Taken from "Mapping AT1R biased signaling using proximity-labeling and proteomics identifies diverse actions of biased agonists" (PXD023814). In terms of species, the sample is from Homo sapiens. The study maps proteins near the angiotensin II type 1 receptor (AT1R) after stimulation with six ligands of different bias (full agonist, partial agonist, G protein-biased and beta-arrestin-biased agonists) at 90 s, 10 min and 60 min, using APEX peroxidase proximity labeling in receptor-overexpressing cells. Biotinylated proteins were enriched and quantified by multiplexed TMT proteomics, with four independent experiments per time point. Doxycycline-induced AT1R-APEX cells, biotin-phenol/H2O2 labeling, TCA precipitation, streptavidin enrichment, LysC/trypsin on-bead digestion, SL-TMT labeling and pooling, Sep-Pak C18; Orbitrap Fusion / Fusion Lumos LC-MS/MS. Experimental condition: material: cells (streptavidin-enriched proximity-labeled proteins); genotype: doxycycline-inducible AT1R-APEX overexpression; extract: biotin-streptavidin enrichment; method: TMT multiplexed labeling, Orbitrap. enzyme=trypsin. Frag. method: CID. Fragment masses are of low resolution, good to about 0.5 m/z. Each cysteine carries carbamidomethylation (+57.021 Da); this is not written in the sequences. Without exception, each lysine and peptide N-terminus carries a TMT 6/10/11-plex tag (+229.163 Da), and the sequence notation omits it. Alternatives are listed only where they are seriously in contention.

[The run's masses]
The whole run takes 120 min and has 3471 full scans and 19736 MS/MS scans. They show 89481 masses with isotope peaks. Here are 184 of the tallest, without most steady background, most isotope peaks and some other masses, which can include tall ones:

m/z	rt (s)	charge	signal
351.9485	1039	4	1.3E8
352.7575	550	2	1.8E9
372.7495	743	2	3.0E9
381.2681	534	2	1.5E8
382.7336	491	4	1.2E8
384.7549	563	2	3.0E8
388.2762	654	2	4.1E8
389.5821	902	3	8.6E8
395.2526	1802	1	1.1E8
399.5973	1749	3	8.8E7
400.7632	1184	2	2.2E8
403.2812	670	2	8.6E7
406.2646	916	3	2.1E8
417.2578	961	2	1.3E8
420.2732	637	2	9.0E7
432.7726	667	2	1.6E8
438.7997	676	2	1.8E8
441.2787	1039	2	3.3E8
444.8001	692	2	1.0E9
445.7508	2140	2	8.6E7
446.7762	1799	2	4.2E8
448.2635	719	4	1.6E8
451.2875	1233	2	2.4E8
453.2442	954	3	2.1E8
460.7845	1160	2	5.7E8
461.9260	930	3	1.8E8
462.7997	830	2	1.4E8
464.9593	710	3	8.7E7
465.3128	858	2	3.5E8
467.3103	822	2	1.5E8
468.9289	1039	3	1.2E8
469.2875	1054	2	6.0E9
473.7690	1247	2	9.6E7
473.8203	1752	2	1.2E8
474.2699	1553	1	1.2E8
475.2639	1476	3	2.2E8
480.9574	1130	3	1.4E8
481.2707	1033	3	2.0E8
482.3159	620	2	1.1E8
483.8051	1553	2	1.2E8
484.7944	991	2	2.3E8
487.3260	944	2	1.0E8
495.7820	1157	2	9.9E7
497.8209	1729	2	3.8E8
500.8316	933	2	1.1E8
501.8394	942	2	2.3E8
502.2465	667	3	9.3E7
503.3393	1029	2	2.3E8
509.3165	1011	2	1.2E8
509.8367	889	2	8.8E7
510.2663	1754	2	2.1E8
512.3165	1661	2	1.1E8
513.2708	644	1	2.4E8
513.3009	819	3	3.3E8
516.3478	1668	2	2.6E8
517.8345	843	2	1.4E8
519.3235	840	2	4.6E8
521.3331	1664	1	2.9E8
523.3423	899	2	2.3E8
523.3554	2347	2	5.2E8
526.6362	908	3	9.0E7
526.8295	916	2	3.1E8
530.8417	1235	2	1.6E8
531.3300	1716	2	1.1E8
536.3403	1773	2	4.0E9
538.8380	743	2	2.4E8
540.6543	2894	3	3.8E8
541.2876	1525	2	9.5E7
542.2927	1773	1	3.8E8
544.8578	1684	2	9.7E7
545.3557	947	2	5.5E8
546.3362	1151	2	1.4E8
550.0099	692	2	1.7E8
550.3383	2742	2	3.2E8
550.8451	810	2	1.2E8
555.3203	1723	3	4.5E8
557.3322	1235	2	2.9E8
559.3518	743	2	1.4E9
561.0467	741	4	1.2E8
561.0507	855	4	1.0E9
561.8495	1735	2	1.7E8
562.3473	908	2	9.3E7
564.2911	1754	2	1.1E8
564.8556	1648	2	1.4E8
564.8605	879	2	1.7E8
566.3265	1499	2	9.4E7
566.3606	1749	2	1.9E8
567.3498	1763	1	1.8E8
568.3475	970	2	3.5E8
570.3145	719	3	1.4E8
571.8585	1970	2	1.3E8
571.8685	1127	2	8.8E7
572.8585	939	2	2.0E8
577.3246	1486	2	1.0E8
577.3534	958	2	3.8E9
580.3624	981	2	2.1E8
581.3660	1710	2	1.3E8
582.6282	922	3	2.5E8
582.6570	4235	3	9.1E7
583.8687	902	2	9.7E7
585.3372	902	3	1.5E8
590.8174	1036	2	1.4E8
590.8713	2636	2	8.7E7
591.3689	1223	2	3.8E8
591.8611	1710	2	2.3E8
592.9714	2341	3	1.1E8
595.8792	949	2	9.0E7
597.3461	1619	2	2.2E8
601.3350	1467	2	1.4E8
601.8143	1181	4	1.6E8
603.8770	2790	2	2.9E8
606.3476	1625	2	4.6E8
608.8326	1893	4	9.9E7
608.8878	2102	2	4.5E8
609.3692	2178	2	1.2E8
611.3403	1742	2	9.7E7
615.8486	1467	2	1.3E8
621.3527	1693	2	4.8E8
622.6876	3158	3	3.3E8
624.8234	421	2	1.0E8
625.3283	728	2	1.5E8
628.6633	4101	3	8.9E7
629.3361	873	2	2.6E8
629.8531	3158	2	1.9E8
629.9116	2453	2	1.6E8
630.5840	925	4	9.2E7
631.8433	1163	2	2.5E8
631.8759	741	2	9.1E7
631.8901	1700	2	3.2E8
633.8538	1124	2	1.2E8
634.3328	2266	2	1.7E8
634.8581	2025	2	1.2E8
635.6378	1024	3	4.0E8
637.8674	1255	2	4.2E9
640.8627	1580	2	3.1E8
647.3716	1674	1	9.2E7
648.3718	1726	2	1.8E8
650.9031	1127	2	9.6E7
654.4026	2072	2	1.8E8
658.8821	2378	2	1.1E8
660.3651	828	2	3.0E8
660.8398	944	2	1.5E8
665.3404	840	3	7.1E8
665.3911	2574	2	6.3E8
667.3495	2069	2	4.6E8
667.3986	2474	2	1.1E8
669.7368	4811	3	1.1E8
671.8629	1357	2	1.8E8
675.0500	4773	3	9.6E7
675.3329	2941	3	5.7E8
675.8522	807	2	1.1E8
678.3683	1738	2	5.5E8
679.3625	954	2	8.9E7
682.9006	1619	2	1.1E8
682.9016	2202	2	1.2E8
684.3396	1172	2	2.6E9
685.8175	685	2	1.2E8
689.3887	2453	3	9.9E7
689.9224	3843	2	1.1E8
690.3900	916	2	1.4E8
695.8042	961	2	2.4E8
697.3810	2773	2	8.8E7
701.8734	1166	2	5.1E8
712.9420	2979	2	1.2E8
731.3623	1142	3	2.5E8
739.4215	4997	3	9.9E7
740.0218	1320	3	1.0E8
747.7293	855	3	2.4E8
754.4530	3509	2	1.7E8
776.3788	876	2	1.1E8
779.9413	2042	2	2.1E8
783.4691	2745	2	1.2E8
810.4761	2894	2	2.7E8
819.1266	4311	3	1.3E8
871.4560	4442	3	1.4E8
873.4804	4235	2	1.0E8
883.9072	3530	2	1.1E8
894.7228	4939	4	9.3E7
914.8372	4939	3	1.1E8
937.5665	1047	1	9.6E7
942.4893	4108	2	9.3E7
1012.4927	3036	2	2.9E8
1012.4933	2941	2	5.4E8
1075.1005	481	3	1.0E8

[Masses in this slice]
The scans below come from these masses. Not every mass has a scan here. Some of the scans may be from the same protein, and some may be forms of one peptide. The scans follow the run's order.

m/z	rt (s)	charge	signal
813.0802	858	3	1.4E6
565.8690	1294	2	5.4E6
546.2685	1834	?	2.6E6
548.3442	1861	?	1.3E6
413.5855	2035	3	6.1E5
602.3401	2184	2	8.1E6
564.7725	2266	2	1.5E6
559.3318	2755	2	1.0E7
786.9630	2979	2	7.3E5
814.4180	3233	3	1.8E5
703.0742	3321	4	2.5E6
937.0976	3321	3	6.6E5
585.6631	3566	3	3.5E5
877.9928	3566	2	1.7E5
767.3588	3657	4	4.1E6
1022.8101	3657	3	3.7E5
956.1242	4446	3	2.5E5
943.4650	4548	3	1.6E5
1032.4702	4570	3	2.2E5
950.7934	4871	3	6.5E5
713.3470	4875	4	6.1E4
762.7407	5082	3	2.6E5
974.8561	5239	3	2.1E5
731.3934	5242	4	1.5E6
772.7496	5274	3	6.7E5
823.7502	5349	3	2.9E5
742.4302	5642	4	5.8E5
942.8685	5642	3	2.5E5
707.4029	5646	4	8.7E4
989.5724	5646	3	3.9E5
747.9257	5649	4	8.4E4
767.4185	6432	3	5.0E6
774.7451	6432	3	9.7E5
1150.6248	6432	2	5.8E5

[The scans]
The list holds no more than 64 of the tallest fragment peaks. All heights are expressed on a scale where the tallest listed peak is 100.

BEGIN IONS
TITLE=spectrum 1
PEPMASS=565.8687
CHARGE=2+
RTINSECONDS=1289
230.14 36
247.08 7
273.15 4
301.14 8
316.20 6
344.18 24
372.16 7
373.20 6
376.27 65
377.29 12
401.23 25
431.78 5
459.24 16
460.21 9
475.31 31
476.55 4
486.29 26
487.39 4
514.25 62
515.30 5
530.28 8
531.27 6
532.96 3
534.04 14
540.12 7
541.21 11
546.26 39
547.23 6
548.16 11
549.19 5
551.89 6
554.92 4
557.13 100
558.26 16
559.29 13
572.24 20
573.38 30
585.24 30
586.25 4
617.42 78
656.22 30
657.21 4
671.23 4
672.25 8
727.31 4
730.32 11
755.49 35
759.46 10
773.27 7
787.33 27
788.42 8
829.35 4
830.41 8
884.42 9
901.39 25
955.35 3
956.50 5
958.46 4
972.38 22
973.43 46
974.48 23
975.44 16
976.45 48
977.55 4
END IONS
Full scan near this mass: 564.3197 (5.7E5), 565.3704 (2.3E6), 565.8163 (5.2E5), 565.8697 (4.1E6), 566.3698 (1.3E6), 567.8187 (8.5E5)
Hits:
#1 NGIAAVK 0.99
Peak annotations: 316.20 a1 | 344.18 b1 | 376.27 y1 | 377.29 y1 isotope | 401.23 b2 | 475.31 y2 | 486.29 a3 | 514.25 b3 | 515.30 b3 isotope | 546.26 y3 | 547.23 y3 isotope | 557.13 p-H2O 2+ | 585.24 b4 | 586.25 b4 isotope | 617.42 y4 | 656.22 b5 | 657.21 b5 isotope | 755.49 b6

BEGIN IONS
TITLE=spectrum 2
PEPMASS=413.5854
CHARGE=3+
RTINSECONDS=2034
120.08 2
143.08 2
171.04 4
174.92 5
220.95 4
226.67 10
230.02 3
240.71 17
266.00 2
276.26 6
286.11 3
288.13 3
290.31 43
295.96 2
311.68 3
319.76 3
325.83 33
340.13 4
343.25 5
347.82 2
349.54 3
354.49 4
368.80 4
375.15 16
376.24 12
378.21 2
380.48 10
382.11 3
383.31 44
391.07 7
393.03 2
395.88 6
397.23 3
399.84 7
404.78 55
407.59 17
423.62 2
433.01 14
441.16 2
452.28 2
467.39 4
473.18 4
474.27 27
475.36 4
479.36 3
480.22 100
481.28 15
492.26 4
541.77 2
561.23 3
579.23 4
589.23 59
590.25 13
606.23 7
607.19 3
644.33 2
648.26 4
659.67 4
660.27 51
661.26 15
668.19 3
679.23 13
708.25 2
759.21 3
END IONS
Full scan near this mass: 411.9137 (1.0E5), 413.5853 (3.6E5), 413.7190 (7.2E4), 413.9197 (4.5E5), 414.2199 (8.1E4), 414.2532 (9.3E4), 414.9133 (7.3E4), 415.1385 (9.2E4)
Hits:
#1 LHVADVSLR 0.99
Peak annotations: 240.71 b2 2+ | 288.13 y2 | 290.31 b3 2+ | 325.83 b4 2+ | 343.25 b1 | 375.15 y3 | 380.48 y7 2+ | 383.31 b5 2+ | 407.59 p-H2O 3+ | 433.01 b6 2+ | 452.28 a2 | 474.27 y4 | 475.36 y4 isotope | 480.22 b2 | 481.28 b2 isotope | 579.23 b3 | 589.23 y5 | 590.25 y5 isotope | 660.27 y6 | 661.26 y6 isotope

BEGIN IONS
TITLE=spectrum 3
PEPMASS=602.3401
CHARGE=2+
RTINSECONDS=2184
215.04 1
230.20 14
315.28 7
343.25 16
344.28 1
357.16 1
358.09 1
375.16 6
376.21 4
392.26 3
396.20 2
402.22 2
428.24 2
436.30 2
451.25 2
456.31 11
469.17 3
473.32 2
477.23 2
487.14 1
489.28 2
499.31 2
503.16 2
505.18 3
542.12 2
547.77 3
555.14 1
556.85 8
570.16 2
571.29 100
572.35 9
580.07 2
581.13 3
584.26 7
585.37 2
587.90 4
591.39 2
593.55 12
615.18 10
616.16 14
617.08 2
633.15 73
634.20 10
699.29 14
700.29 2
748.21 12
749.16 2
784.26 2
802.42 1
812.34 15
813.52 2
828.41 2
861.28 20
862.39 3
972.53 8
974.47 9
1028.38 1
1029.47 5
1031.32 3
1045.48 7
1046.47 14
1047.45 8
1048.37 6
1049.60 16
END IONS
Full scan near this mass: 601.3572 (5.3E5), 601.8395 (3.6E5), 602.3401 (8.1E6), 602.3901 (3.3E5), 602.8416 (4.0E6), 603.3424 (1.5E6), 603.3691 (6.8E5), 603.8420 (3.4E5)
Hits:
#1 LIDQLCGR 0.99
Peak annotations: 315.28 a1 | 343.25 b1 | 428.24 a2 | 456.31 b2 | 505.18 y4 | 571.29 b3 | 572.35 b3 isotope | 593.55 p-H2O 2+ | 615.18 y5-H2O | 616.16 y5-NH3 | 617.08 y5-NH3 isotope | 633.15 y5 | 634.20 y5 isotope | 699.29 b4 | 700.29 b4 isotope | 748.21 y6 | 749.16 y6 isotope | 812.34 b5 | 813.52 b5 isotope | 861.28 y7 | 862.39 y7 isotope | 972.53 b6 | 1029.47 b7

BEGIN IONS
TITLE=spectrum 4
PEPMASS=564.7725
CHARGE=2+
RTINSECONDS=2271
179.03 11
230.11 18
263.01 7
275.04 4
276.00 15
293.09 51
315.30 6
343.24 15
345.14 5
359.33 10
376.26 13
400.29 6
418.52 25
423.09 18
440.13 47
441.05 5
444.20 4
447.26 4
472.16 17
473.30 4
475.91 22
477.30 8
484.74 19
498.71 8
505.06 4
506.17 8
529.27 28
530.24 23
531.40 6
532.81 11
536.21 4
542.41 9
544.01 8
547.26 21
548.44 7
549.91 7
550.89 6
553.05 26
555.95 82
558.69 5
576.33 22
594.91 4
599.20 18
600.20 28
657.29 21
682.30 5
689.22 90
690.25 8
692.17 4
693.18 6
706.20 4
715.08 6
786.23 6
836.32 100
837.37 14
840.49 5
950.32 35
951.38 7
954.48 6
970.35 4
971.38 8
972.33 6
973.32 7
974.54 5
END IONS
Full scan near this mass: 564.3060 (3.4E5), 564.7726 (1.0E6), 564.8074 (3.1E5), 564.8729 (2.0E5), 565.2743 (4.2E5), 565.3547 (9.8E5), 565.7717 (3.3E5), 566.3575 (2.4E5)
Hits:
#1 SCVLFNC 0.98
Peak annotations: 179.03 y1 | 275.04 y2-H2O | 276.00 y2-NH3 | 293.09 y2 | 423.09 y3-NH3 | 440.13 y3 | 441.05 y3 isotope | 477.30 b2 | 536.21 y4-NH3 | 553.05 y4 | 555.95 p-H2O 2+ | 576.33 b3 | 689.22 b4 | 690.25 b4 isotope | 836.32 b5 | 837.37 b5 isotope | 950.32 b6 | 951.38 b6 isotope

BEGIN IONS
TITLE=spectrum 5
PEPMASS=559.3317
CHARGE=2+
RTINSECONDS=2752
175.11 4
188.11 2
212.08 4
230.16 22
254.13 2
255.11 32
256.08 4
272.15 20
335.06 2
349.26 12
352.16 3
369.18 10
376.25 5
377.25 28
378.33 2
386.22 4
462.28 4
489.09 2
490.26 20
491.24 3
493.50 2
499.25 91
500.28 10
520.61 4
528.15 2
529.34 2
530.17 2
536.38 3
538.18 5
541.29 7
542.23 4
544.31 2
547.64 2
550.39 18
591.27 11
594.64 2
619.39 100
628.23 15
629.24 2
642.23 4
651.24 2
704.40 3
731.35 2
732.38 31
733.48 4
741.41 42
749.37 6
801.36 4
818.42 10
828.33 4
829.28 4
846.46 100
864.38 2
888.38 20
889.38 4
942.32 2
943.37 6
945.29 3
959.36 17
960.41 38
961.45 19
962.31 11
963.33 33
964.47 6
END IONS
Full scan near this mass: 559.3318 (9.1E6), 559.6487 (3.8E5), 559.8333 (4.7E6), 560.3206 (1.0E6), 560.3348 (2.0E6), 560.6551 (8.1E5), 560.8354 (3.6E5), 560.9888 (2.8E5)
Hits:
#1 FLELNPR 0.99
Peak annotations: 175.11 y1 | 254.13 y2-H2O | 255.11 y2-NH3 | 272.15 y2 | 349.26 a1 | 369.18 y3-NH3 | 377.25 b1 | 378.33 b1 isotope | 386.22 y3 | 462.28 a2 | 490.26 b2 | 491.24 b2 isotope | 499.25 y4 | 500.28 y4 isotope | 550.39 p-H2O 2+ | 591.27 a3 | 619.39 b3 | 628.23 y5 | 629.24 y5 isotope | 704.40 a4 | 732.38 b4 | 733.48 b4 isotope | 741.41 y6 | 818.42 a5 | 846.46 b5 | 943.37 b6

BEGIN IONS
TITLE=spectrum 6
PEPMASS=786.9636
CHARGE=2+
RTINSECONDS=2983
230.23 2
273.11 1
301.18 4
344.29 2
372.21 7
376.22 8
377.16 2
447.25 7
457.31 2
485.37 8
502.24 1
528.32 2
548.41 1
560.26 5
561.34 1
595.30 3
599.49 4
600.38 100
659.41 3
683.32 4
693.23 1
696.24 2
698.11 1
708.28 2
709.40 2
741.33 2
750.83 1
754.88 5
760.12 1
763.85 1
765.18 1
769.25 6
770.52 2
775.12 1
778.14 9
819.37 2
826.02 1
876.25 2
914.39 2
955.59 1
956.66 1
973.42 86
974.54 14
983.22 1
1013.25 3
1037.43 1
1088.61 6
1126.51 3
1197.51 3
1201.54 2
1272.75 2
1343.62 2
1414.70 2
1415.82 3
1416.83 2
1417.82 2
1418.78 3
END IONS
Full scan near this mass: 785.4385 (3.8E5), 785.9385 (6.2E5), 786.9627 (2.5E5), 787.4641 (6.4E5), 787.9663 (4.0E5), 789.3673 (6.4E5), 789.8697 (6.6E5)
Hits:
#1 AALDPGCVLAK 0.99
Peak annotations: 301.18 b1 | 372.21 b2 | 376.22 y1 | 377.16 y1 isotope | 447.25 y2 | 485.37 b3 | 560.26 y3 | 561.34 y3 isotope | 600.38 b4 | 659.41 y4 | 778.14 p-H2O 2+ | 914.39 b7 | 973.42 y7 | 974.54 y7 isotope | 1088.61 y8 | 1126.51 b9 | 1197.51 b10 | 1272.75 y10

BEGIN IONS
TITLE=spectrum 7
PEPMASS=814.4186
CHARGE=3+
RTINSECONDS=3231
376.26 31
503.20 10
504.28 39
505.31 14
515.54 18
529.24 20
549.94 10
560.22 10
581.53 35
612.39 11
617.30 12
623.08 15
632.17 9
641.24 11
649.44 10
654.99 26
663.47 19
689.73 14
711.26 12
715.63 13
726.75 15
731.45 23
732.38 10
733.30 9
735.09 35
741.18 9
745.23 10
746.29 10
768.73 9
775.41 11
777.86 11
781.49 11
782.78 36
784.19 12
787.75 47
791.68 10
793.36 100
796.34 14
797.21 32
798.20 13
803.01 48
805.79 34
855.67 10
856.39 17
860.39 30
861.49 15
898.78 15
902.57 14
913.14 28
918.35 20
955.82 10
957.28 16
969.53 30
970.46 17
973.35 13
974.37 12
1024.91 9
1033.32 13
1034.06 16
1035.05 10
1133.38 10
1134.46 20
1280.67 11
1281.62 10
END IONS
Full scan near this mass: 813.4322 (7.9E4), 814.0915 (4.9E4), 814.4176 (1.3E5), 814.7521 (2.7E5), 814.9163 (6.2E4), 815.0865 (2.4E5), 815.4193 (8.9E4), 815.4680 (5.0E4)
Hits:
#1 AIDM(+15.99)YGHQFCIENLQK 0.95
Peak annotations: 376.26 y1 | 504.28 y2 | 505.31 y2 isotope | 529.24 b3 | 581.53 b8 2+ | 617.30 y3 | 654.99 b9 2+ | 731.45 y4 | 732.38 y4 isotope | 735.09 b10 2+ | 782.78 b11-H2O 2+ or b11-NH3 2+ | 856.39 b12 2+ | 860.39 y5 | 861.49 y5 isotope | 913.14 b13 2+ | 969.53 b14 2+ | 1033.32 b15 2+ or b7 | 1280.67 y8 | 1281.62 y8 isotope

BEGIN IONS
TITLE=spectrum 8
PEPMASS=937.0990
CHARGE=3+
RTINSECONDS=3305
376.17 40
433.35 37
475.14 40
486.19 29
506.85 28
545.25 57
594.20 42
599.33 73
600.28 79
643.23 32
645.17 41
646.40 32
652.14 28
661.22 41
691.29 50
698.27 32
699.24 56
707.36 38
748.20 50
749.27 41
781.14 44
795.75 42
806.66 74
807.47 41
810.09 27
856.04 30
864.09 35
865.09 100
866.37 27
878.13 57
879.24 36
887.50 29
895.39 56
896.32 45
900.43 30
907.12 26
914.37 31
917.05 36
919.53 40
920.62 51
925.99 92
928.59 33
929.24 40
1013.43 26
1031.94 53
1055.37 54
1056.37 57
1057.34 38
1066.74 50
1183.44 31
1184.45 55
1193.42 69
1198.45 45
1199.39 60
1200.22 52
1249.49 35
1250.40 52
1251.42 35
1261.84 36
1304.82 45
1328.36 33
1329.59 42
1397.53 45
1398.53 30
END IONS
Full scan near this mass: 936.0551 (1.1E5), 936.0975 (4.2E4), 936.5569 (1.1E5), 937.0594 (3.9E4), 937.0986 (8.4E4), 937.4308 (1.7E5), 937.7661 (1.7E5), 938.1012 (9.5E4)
Hits:
#1 AAGGLHEFADSQFGHCFSWGENR 0.99
Peak annotations: 433.35 b7 2+ | 475.14 y4 | 486.19 b4 | 506.85 b8 2+ | 599.33 b5 | 643.23 b11 2+ | 661.22 y5 | 699.24 y11 2+ | 707.36 b12 2+ | 748.20 y6 | 781.14 b13 2+ | 806.66 y13 2+ | 864.09 y14 2+ | 878.13 b15 2+ | 895.39 y7 | 1055.37 y8 | 1198.45 b10 | 1249.49 y10

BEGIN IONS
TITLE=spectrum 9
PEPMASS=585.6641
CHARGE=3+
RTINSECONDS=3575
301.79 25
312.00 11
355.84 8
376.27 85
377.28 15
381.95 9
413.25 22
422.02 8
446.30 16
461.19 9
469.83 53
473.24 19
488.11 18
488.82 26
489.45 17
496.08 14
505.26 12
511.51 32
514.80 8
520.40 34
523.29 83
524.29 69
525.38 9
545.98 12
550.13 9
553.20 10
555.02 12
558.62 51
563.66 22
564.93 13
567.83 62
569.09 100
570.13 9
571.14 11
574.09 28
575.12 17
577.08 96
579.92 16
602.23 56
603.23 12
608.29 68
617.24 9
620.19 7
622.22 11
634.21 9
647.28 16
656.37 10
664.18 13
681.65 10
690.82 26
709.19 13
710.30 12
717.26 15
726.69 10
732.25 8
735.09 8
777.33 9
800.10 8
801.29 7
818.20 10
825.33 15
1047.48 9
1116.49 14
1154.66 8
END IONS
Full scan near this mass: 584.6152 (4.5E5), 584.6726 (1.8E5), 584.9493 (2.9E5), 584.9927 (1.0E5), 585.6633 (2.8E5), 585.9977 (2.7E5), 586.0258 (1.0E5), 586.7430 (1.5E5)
Hits:
#1 IEFLNEASVM(+15.99)K 0.98
Peak annotations: 376.27 y1 | 377.28 y1 isotope | 505.26 y2-H2O | 514.80 b7-H2O 2+ | 523.29 y2 | 558.62 b8-H2O 2+ | 569.09 y8 2+ | 579.92 p-H2O 3+ | 622.22 y3 | 690.82 b10 2+

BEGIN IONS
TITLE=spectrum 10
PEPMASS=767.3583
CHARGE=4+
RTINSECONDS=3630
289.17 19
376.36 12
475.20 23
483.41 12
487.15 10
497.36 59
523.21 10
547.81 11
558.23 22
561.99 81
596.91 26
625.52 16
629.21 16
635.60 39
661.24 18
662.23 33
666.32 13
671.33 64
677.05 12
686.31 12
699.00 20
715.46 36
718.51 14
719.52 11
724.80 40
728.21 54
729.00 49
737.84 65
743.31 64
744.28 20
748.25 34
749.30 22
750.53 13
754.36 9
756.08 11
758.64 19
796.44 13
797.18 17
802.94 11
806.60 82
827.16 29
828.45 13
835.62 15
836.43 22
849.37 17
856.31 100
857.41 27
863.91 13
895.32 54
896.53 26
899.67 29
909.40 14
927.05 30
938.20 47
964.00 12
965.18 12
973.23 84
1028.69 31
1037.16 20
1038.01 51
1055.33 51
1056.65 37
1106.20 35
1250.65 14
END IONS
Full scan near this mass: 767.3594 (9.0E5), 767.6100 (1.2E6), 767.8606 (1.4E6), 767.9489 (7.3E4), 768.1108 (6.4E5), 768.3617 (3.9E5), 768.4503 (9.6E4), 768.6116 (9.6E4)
Against scan 8, the neutral mass is about 257.13 Da heavier. Shared peaks include that scan's y4, y5, y6, y7, y8, y11 2+, y13 2+ and y14 2+. Moved by the same mass, divided by the ion's charge: that scan's b4 to 743.31 (b7 here), b5 to 856.31 (b8 here), b7 2+ to 561.99 (b10 2+ here), b8 2+ to 635.60 (b11 2+ here), b13 2+ to 909.40 (b16 2+ here).
Hits:
#1 SVAAAGGLHEFADSQFGHCFSWGENR 0.99
Peak annotations: 289.17 y2 or a1 | 475.20 y4 | 487.15 b3 | 497.36 b9 2+ | 558.23 b4 | 561.99 b10 2+ | 596.91 y9 2+ | 629.21 b5 | 635.60 b11 2+ | 661.24 y5 | 671.33 b18 3+ or b12 2+ | 686.31 b6 | 699.00 y11 2+ | 724.80 b19 3+ | 728.21 b13 2+ | 737.84 y18 3+ | 743.31 b7 | 744.28 b7 isotope | 748.25 y6 | 802.94 b21 3+ | 806.60 y13 2+ | 828.45 a8 | 856.31 b8 | 857.41 b8 isotope | 863.91 y14 2+ | 895.32 y7 | 909.40 b16 2+ | 927.05 b24 3+ | 938.20 b17 2+ | 973.23 y16 2+ | 1055.33 y8 | 1106.20 y18 2+

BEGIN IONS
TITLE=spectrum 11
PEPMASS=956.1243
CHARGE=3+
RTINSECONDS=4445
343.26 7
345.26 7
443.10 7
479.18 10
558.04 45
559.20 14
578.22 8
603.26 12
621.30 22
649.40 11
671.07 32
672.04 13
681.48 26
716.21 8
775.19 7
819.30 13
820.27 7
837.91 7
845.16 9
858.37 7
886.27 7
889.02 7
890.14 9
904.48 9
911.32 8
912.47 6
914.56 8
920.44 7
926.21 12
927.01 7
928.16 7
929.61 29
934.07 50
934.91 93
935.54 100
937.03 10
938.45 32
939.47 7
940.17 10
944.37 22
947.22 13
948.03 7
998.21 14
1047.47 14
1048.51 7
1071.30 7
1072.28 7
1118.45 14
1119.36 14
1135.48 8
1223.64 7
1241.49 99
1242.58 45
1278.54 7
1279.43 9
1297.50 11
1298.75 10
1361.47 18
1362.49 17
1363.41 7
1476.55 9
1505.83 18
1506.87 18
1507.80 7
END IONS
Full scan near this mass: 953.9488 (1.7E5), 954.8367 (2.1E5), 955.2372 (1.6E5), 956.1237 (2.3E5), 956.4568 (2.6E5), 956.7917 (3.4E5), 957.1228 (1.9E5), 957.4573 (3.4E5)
Hits:
#1 ILFTDDIACINPEHCM(+15.99)LVCGSR 0.99
Peak annotations: 343.26 b1 | 479.18 y4 | 578.22 y5 | 603.26 b3 | 681.48 y11 2+ | 819.30 b5 | 934.91 b14 2+ | 998.21 y8 | 1047.47 b7 | 1048.51 b7 isotope | 1118.45 b8 | 1135.48 y9 | 1278.54 b9 | 1361.47 y11 | 1362.49 y11 isotope | 1505.83 b11 | 1506.87 b11 isotope

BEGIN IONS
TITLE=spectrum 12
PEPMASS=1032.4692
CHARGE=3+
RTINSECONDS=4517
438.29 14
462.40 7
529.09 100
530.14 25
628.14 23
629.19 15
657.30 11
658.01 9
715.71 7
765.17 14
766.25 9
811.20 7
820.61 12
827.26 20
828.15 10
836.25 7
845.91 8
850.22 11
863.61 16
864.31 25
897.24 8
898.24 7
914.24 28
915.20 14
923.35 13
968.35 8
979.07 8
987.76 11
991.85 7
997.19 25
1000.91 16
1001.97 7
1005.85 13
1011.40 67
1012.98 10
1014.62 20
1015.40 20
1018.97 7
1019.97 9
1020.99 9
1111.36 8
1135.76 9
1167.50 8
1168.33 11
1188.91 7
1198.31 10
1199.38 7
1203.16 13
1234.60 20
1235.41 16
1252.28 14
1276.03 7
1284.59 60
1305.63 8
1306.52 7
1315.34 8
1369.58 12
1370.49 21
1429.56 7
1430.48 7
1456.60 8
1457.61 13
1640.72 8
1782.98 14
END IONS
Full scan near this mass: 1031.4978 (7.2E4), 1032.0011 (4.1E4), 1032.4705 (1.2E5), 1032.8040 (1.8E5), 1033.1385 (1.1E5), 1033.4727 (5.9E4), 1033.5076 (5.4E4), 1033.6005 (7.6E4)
Hits:
#1 M(+15.99)MYGVSPWGDSPIDFEDSAHVPCPR 0.50
#2 MM(+15.99)YGVSPWGDSPIDFEDSAHVPCPR 0.50
The peaks do not settle the modification site.
Peak annotations (first sequence): 529.09 y4 | 530.14 y4 isotope | 628.14 y5 | 715.71 y12 2+ | 765.17 y6 | 766.25 y6 isotope | 811.20 y14-H2O 2+ | 820.61 y14 2+ | 827.26 b5 | 828.15 b5 isotope | 836.25 y7 | 864.31 y15 2+ | 897.24 b6-NH3 | 914.24 b6 | 915.20 b6 isotope | 923.35 y8 | 1011.40 b7 | 1167.50 y10 | 1234.60 b20 2+ | 1369.58 b10 | 1429.56 y12 | 1430.48 y12 isotope | 1456.60 b11

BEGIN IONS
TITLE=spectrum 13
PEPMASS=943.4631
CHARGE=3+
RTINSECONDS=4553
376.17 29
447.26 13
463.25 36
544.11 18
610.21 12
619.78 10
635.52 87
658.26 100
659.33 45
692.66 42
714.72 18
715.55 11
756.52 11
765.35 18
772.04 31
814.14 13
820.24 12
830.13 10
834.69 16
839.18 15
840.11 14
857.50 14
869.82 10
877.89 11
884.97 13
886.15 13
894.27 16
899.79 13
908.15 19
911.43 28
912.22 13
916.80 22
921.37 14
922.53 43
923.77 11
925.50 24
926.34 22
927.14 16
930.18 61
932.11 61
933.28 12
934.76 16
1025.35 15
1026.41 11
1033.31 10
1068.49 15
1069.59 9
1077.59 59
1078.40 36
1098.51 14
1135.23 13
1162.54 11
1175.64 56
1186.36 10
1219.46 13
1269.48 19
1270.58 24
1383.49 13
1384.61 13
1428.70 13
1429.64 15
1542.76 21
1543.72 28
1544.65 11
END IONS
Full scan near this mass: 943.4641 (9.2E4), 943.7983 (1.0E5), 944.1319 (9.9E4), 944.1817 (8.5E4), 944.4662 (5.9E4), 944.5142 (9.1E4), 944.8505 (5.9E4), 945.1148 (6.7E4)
Hits:
#1 NISNPPDM(+15.99)SGWNPFGEDNFSK selected as M+1 0.60
#2 NISN(+0.98)PPDM(+15.99)SGWNPFGEDNFSK 0.15
#3 N(+0.98)ISNPPDM(+15.99)SGWNPFGEDNFSK 0.05
#4 NISNPPDM(+15.99)SGWNPFGEDN(+0.98)FSK 0.05
#5 something else 0.15
The extra dalton could be deamidation or an isotope peak.
Peak annotations (first sequence): 376.17 y1 | 463.25 y2 | 544.11 b3 | 610.21 y3 | 635.52 y9 2+ | 658.26 b4 | 659.33 b4 isotope | 692.66 y10 2+ | 814.14 y12 2+ | 857.50 y13 2+ | 921.37 b15-H2O 2+ | 930.18 b15 2+ | 1025.35 y7 | 1026.41 y7 isotope | 1269.48 y9 | 1383.49 y10 | 1384.61 y10 isotope

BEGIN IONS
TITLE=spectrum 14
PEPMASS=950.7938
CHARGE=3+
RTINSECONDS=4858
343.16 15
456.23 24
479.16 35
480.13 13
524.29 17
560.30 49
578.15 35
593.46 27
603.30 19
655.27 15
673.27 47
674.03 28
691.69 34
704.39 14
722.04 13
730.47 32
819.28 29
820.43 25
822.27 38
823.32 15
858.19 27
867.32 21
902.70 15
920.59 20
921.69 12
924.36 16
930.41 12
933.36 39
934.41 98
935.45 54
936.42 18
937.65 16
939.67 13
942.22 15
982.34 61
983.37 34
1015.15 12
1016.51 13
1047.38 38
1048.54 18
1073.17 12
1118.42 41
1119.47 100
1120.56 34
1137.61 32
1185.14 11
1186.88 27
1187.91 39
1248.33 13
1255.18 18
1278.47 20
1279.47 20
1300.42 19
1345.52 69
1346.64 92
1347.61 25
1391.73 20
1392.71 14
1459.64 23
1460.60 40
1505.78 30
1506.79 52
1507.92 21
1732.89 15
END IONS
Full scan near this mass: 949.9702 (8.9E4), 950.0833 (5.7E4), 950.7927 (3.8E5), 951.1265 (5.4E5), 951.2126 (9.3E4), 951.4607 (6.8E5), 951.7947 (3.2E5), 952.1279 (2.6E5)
Compared with scan 11, this peptide measures about 15.99 Da lighter. The peaks in common include that scan's b3, b5, b7, b8, b9, b11, y4 and y5. Shifted by that mass, divided by the ion's charge: scan 11's y8 to 982.34, y9 to 1119.47, y11 to 1345.52, y11 2+ to 673.27.
Hits:
#1 ILFTDDIACINPEHCMLVCGSR 0.99
Peak annotations: 343.16 b1 | 456.23 b2 | 479.16 y4 | 480.13 y4 isotope | 578.15 y5 | 603.30 b3 | 673.27 y11 2+ | 704.39 b4 | 730.47 y12 2+ | 819.28 b5 | 822.27 y7 | 823.32 y7 isotope | 867.32 y14 2+ | 902.70 y15 2+ | 934.41 b6 | 935.45 b6 isotope | 982.34 y8 | 983.37 y8 isotope | 1015.15 b15 2+ | 1016.51 y17 2+ | 1047.38 b7 | 1048.54 b7 isotope | 1118.42 b8 | 1119.47 y9 | 1120.56 y9 isotope | 1186.88 b18 2+ | 1248.33 y10 | 1278.47 b9 | 1279.47 b9 isotope | 1345.52 y11 | 1391.73 b10 | 1392.71 b10 isotope | 1459.64 y12 | 1505.78 b11 | 1732.89 y14

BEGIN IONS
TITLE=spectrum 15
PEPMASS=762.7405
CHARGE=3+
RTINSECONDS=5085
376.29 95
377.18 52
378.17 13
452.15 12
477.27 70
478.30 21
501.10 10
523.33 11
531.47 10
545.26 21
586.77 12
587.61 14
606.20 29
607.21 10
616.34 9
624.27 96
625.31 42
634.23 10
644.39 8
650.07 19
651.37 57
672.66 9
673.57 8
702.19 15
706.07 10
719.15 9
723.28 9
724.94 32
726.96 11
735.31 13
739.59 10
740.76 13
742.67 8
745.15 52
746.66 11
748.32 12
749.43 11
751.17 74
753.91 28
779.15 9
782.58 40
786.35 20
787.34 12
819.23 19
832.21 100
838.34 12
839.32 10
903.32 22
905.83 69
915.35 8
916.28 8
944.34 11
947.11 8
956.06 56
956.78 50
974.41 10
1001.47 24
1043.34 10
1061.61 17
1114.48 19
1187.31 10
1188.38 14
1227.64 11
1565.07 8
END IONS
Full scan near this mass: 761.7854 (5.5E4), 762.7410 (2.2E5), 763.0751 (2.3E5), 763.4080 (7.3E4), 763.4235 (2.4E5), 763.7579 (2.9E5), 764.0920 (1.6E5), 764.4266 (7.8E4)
Hits:
#1 FPAAGLEQEEFDVFTK 0.99
Peak annotations: 376.29 y1 | 477.27 y2 | 478.30 y2 isotope | 545.26 b3 | 586.77 b9 2+ | 616.34 b4 | 624.27 y3 | 625.31 y3 isotope | 651.37 b10 2+ | 723.28 y4 | 724.94 b11 2+ | 751.17 y10 2+ | 782.58 b12 2+ | 786.35 b6 | 787.34 b6 isotope | 832.21 b13 2+ | 838.34 y5 | 905.83 b14 2+ | 915.35 b7 | 1043.34 b8 | 1114.48 y7

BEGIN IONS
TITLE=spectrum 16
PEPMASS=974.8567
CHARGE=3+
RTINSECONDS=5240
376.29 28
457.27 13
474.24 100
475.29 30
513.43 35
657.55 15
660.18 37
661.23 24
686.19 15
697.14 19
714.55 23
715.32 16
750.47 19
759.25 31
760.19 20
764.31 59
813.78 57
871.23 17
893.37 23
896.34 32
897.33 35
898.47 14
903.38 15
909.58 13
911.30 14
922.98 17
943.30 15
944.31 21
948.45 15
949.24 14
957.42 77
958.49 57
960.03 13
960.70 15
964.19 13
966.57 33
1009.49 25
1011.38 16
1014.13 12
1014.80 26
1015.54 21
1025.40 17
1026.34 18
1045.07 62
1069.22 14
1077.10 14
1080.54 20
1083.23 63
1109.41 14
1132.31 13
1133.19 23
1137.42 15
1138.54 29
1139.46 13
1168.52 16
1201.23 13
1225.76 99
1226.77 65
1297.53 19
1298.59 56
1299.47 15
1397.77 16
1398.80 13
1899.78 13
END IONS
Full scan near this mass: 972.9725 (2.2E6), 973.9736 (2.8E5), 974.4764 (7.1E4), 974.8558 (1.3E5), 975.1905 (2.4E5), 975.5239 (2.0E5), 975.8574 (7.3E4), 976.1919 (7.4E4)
Relative to scan 2, the neutral mass is about 1683.81 Da heavier. The peaks in common include that scan's y4 and y6. Moved by the same mass, divided by the ion's charge: that scan's b3 2+ to 1132.31 (b19 2+ here).
Hits:
#1 VQAERPDTMLGVVCGALHVADVSLR 0.99
Peak annotations: 457.27 b2 | 474.24 y4 | 475.29 y4 isotope | 513.43 b7 2+ | 660.18 y6 | 686.19 b10 2+ | 714.55 b11 2+ | 759.25 y7 | 764.31 b12 2+ | 813.78 b13 2+ | 893.37 b14 2+ or b6-NH3 | 896.34 y8 | 948.45 b16-H2O 2+ | 957.42 b16 2+ | 1009.49 y9 | 1014.13 b17 2+ | 1025.40 b7 | 1080.54 y10 | 1109.41 b8-NH3 | 1132.31 b19 2+ | 1137.42 y11 | 1297.53 y12 or y24 2+

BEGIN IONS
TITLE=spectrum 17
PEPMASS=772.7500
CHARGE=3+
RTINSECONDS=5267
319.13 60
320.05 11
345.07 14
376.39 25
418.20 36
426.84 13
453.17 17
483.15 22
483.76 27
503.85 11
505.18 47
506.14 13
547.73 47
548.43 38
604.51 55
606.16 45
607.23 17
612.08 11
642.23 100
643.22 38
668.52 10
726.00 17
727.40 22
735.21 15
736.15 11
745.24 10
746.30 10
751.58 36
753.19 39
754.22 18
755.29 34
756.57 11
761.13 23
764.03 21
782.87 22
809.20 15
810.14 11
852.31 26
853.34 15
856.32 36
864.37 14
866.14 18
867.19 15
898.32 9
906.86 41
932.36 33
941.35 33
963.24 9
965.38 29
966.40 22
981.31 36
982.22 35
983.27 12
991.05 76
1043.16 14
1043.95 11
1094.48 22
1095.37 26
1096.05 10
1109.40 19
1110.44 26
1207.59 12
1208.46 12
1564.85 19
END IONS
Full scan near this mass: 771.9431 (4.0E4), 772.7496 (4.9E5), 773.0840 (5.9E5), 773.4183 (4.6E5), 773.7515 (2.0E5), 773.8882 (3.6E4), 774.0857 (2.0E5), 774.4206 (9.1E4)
Hits:
#1 DPSLPLLELQDIM(+15.99)TSVSGR 0.99
Peak annotations: 319.13 y3 | 345.07 b1 | 418.20 y4 | 505.18 y5 | 506.14 y5 isotope | 547.73 b8 2+ | 604.51 b9 2+ | 606.16 y6 | 607.23 y6 isotope | 612.08 y11 2+ | 642.23 b4 | 643.22 b4 isotope | 668.52 b10 2+ | 726.00 b11 2+ | 735.21 y7-H2O | 753.19 y7 | 754.22 y7 isotope | 782.87 b12 2+ | 852.31 b6 | 853.34 b6 isotope | 856.32 b13 2+ | 906.86 b14 2+ | 965.38 b7 | 966.40 b7 isotope | 981.31 y9 | 1043.16 b17 2+ | 1094.48 b8 | 1109.40 y10 | 1207.59 b9

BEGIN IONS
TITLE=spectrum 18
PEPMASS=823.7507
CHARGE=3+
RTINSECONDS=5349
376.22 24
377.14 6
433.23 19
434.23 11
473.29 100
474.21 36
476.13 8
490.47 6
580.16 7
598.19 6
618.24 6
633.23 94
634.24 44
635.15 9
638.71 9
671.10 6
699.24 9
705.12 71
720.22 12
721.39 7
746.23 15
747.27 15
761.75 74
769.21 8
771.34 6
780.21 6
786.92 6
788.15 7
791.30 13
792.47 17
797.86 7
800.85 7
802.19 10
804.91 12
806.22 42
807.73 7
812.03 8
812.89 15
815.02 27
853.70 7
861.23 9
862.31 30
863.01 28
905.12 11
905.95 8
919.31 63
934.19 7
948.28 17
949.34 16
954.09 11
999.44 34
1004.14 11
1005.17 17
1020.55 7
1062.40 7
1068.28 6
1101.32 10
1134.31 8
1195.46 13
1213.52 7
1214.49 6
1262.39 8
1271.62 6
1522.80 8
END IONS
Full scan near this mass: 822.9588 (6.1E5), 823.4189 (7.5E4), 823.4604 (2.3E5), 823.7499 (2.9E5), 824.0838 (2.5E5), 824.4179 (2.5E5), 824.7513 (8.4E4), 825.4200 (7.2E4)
Hits:
#1 CCGLAGGVEQFISDICPK 0.99
Peak annotations: 376.22 y1 | 377.14 y1 isotope | 473.29 y2 | 474.21 y2 isotope | 633.23 y3 | 634.24 y3 isotope | 705.12 b11 2+ | 720.22 b4 | 721.39 b4 isotope | 746.23 y4 | 761.75 b12 2+ | 791.30 b5 | 804.91 b13 2+ | 861.23 y5 | 862.31 b14 2+ | 919.31 b15 2+ | 948.28 y6 | 999.44 b16 2+

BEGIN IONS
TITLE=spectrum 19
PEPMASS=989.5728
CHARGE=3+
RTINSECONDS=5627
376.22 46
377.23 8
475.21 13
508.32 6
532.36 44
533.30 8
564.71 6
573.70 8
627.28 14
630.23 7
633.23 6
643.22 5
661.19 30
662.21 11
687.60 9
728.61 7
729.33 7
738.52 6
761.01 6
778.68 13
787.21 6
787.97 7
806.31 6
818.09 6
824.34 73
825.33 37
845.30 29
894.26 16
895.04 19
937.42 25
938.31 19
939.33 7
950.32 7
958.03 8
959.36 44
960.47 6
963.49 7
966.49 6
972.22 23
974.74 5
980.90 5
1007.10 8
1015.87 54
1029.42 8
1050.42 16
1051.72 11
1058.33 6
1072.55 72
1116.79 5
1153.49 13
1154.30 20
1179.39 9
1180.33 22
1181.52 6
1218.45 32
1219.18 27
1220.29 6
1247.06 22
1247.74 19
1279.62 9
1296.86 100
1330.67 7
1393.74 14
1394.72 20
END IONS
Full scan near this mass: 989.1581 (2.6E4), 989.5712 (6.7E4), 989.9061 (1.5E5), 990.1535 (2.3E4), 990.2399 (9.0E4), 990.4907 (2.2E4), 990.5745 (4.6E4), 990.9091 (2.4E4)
Hits:
#1 GQVLPAHTLLNTVDVELIYEGVK 0.99
Peak annotations: 376.22 y1 | 377.23 y1 isotope | 475.21 y2 | 532.36 y3 | 533.30 y3 isotope | 573.70 b9 2+ | 627.28 b4 | 630.23 b10 2+ | 643.22 y4-H2O | 661.19 y4 | 662.21 y4 isotope | 687.60 b11 2+ | 806.31 y5-H2O | 824.34 y5 | 825.33 y5 isotope | 845.30 b14 2+ or y13-H2O 2+ | 894.26 b15 2+ or y22 3+ | 937.42 y6 | 959.36 b16 2+ | 1015.87 b17 2+ | 1050.42 y7 | 1072.55 b18 2+ | 1153.49 b19 2+ | 1179.39 y8 | 1218.45 b20 2+ | 1247.06 b21 2+ | 1393.74 y10

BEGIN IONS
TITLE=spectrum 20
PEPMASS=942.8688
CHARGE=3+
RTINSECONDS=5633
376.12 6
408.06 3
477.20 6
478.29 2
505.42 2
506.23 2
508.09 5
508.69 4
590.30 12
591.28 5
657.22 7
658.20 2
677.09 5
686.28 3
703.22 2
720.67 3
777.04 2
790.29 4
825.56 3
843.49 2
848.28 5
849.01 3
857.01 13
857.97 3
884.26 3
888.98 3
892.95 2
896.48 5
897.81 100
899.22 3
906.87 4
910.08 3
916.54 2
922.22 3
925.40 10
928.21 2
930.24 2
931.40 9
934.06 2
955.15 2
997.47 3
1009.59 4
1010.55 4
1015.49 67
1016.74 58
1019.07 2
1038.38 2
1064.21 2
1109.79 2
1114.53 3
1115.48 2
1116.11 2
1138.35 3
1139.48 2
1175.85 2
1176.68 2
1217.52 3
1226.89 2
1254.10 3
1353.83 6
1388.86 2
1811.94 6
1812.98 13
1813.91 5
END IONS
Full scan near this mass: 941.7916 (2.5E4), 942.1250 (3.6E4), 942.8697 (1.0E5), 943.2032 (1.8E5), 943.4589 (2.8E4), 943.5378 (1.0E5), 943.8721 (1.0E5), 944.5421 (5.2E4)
Hits:
#1 SLNLPAAIEDVSGDTVPQSILTK 0.99
Peak annotations: 376.12 y1 | 477.20 y2 | 478.29 y2 isotope | 590.30 y3 | 591.28 y3 isotope | 657.22 b4 | 658.20 b4 isotope | 703.22 y4 | 790.29 y5 | 825.56 b6 | 857.01 b15 2+ | 896.48 b7 | 897.81 b16-H2O 2+ | 955.15 b17 2+ | 997.47 y7-H2O | 1009.59 b8 | 1015.49 y7 | 1019.07 b18 2+ | 1114.53 y8 | 1115.48 y8 isotope | 1811.94 b16

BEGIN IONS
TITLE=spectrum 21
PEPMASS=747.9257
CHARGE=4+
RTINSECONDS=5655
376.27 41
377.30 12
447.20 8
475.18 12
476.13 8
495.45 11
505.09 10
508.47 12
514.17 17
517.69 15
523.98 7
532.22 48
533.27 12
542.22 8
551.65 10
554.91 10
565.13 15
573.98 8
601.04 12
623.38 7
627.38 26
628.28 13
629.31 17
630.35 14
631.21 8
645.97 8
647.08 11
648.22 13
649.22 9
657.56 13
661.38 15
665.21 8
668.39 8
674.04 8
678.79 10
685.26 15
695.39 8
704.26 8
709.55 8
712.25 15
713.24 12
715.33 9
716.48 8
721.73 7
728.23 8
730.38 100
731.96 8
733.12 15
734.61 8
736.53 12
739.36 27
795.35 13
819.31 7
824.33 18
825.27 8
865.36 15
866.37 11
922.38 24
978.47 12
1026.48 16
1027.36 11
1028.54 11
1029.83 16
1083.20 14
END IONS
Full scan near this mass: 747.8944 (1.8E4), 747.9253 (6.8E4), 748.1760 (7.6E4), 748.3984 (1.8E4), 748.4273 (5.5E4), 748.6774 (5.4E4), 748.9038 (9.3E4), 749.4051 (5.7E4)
Against scan 19, the neutral mass is about 21.98 Da heavier. Recurring here: that scan's y1, y2, y3, y4 and y5. Moved by the same mass, divided by the ion's charge: that scan's b17 2+ to 1026.48, b18 2+ to 1083.20.
Hits:
#1 GQVLPAHTLLNTVDVELIYEGVK plus a sodium ion in place of a proton (+21.982 Da), site not determined 0.90
Peak annotations: 376.27 y1 | 377.30 y1 isotope | 475.18 y2 | 514.17 b3 | 532.22 y3 | 533.27 y3 isotope | 661.38 y4 | 731.96 y17 3+ | 795.35 b6 | 824.33 y5 | 825.27 y5 isotope | 865.36 y13 2+ | 922.38 y14 2+ | 978.47 y15 2+ | 1026.48 b17 2+ | 1083.20 b18 2+

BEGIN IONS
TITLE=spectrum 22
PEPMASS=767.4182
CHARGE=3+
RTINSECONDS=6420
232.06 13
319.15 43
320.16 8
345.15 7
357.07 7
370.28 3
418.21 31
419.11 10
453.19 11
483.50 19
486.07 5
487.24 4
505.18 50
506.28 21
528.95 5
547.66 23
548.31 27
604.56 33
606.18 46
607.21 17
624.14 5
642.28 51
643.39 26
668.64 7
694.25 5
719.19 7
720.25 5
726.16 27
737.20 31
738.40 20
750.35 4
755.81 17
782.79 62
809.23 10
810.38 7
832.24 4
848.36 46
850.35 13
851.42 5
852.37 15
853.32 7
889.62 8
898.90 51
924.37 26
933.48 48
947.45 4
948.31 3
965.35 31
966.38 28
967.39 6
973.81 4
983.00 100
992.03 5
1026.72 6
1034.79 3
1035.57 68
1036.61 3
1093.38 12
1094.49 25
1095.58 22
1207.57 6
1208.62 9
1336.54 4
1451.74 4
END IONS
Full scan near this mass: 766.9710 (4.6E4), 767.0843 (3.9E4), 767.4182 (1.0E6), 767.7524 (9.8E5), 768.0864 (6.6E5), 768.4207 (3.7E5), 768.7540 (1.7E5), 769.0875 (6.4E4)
Relative to scan 17, the neutral mass is about 16.00 Da lighter. The peaks in common include that scan's b9, b9 2+, b11 2+, b12 2+, y3, y4, y5 and y6. Moved by the same mass, divided by the ion's charge: that scan's b13 2+ to 848.36, b14 2+ to 898.90, y7 to 737.20, y9 to 965.35, y10 to 1093.38.
Hits:
#1 DPSLPLLELQDIMTSVSGR 0.99
Peak annotations: 232.06 y2 | 319.15 y3 | 345.15 b1 | 418.21 y4 | 419.11 y4 isotope | 483.50 y9 2+ or b7 2+ | 505.18 y5 | 506.28 y5 isotope | 547.66 y10 2+ or b8 2+ | 604.56 b9 2+ | 606.18 y6 | 607.21 y6 isotope | 642.28 b4 | 643.39 b4 isotope | 719.19 y7-H2O | 726.16 b11 2+ | 737.20 y7 | 782.79 b12 2+ | 832.24 y8-H2O | 848.36 b13 2+ | 850.35 y8 | 851.42 y8 isotope | 852.37 b6 | 853.32 b6 isotope | 889.62 b14-H2O 2+ | 898.90 b14 2+ | 965.35 y9 | 1093.38 y10 | 1094.49 b8 | 1207.57 b9

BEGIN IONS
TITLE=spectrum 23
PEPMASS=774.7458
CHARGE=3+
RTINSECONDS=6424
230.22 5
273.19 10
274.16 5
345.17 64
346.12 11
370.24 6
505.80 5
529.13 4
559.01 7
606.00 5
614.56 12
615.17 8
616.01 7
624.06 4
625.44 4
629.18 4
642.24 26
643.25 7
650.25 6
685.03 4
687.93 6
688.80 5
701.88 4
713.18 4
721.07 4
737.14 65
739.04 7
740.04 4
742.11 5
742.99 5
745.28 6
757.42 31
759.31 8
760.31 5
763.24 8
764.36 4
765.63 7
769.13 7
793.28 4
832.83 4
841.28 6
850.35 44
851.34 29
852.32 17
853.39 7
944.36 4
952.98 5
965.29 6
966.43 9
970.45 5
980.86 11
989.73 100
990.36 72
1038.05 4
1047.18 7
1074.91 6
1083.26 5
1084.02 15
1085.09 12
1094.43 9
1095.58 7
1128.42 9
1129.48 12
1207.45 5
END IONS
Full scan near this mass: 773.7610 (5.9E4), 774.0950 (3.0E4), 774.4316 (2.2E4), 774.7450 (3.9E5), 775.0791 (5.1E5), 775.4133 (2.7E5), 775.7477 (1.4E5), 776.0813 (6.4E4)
Hits: unknown

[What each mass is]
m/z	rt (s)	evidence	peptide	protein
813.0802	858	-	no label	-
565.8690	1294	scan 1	NGIAAVK	ACACA (or a close relative)
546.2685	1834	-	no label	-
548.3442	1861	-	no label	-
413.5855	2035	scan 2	LHVADVSLR	ACACA
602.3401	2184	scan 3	LIDQLCGR	ACACA
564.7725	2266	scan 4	SCVLFNC	PDCD6IP
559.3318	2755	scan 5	FLELNPR	ACACA (or a close relative)
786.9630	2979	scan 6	AALDPGCVLAK	ACACA
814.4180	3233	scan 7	AIDM(+15.99)YGHQFCIENLQK	ACACA
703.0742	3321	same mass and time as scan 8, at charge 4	AAGGLHEFADSQFGHCFSWGENR	ACACA
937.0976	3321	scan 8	AAGGLHEFADSQFGHCFSWGENR	ACACA
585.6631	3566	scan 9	IEFLNEASVM(+15.99)K	INSR (or a close relative)
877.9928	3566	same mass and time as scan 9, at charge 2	IEFLNEASVM(+15.99)K	INSR (or a close relative)
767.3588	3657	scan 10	SVAAAGGLHEFADSQFGHCFSWGENR	ACACA
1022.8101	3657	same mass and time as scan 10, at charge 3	SVAAAGGLHEFADSQFGHCFSWGENR	ACACA
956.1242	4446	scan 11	ILFTDDIACINPEHCM(+15.99)LVCGSR	SLC5A3
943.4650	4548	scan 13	NISNPPDM(+15.99)SGWNPFGEDNFSK selected as M+1 (uncertain)	BMP2K
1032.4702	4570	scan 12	M(+15.99)MYGVSPWGDSPIDFEDSAHVPCPR (site uncertain)	ACACA
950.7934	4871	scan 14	ILFTDDIACINPEHCMLVCGSR	SLC5A3
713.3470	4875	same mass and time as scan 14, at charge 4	ILFTDDIACINPEHCMLVCGSR	SLC5A3
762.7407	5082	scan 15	FPAAGLEQEEFDVFTK	BMP2K
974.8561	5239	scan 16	VQAERPDTMLGVVCGALHVADVSLR	ACACA
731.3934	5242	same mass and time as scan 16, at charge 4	VQAERPDTMLGVVCGALHVADVSLR	ACACA
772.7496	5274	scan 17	DPSLPLLELQDIM(+15.99)TSVSGR	ACACA
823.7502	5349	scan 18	CCGLAGGVEQFISDICPK	CD9
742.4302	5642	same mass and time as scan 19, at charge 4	GQVLPAHTLLNTVDVELIYEGVK	ACACA
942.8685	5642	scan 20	SLNLPAAIEDVSGDTVPQSILTK	PDCD6IP
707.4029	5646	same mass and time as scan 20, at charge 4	SLNLPAAIEDVSGDTVPQSILTK	PDCD6IP
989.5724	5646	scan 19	GQVLPAHTLLNTVDVELIYEGVK	ACACA
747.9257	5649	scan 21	GQVLPAHTLLNTVDVELIYEGVK with a sodium ion in place of a proton (+21.982 Da) (unlocalised)	ACACA
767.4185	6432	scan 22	DPSLPLLELQDIMTSVSGR	ACACA
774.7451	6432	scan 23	no label	-
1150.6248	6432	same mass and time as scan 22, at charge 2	DPSLPLLELQDIMTSVSGR	ACACA

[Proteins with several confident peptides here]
- Scans 1, 2, 3, 5, 6, 7, 8, 10, 12, 16, 17, 19, 21 and 22: 12 peptides of Acetyl-CoA carboxylase 1 (ACACA, Q13085). These scans cover residues 126-132, 435-441, 478-502, 542-567, 621-645, 658-680, 807-817, 891-909, 1044-1051 and 1107-1122 of its 2346 residues. 2 of the peptides could also come from a close relative.
- Scans 4 and 20: 2 peptides of Programmed cell death 6-interacting protein (PDCD6IP, Q8WUM4). These scans cover residues 121-127 and 398-420 of its 868 residues.
- Scans 13 and 15: 2 peptides of BMP-2-inducible protein kinase (BMP2K, Q9NSY1). These scans cover residues 614-634 and 885-900 of its 1161 residues.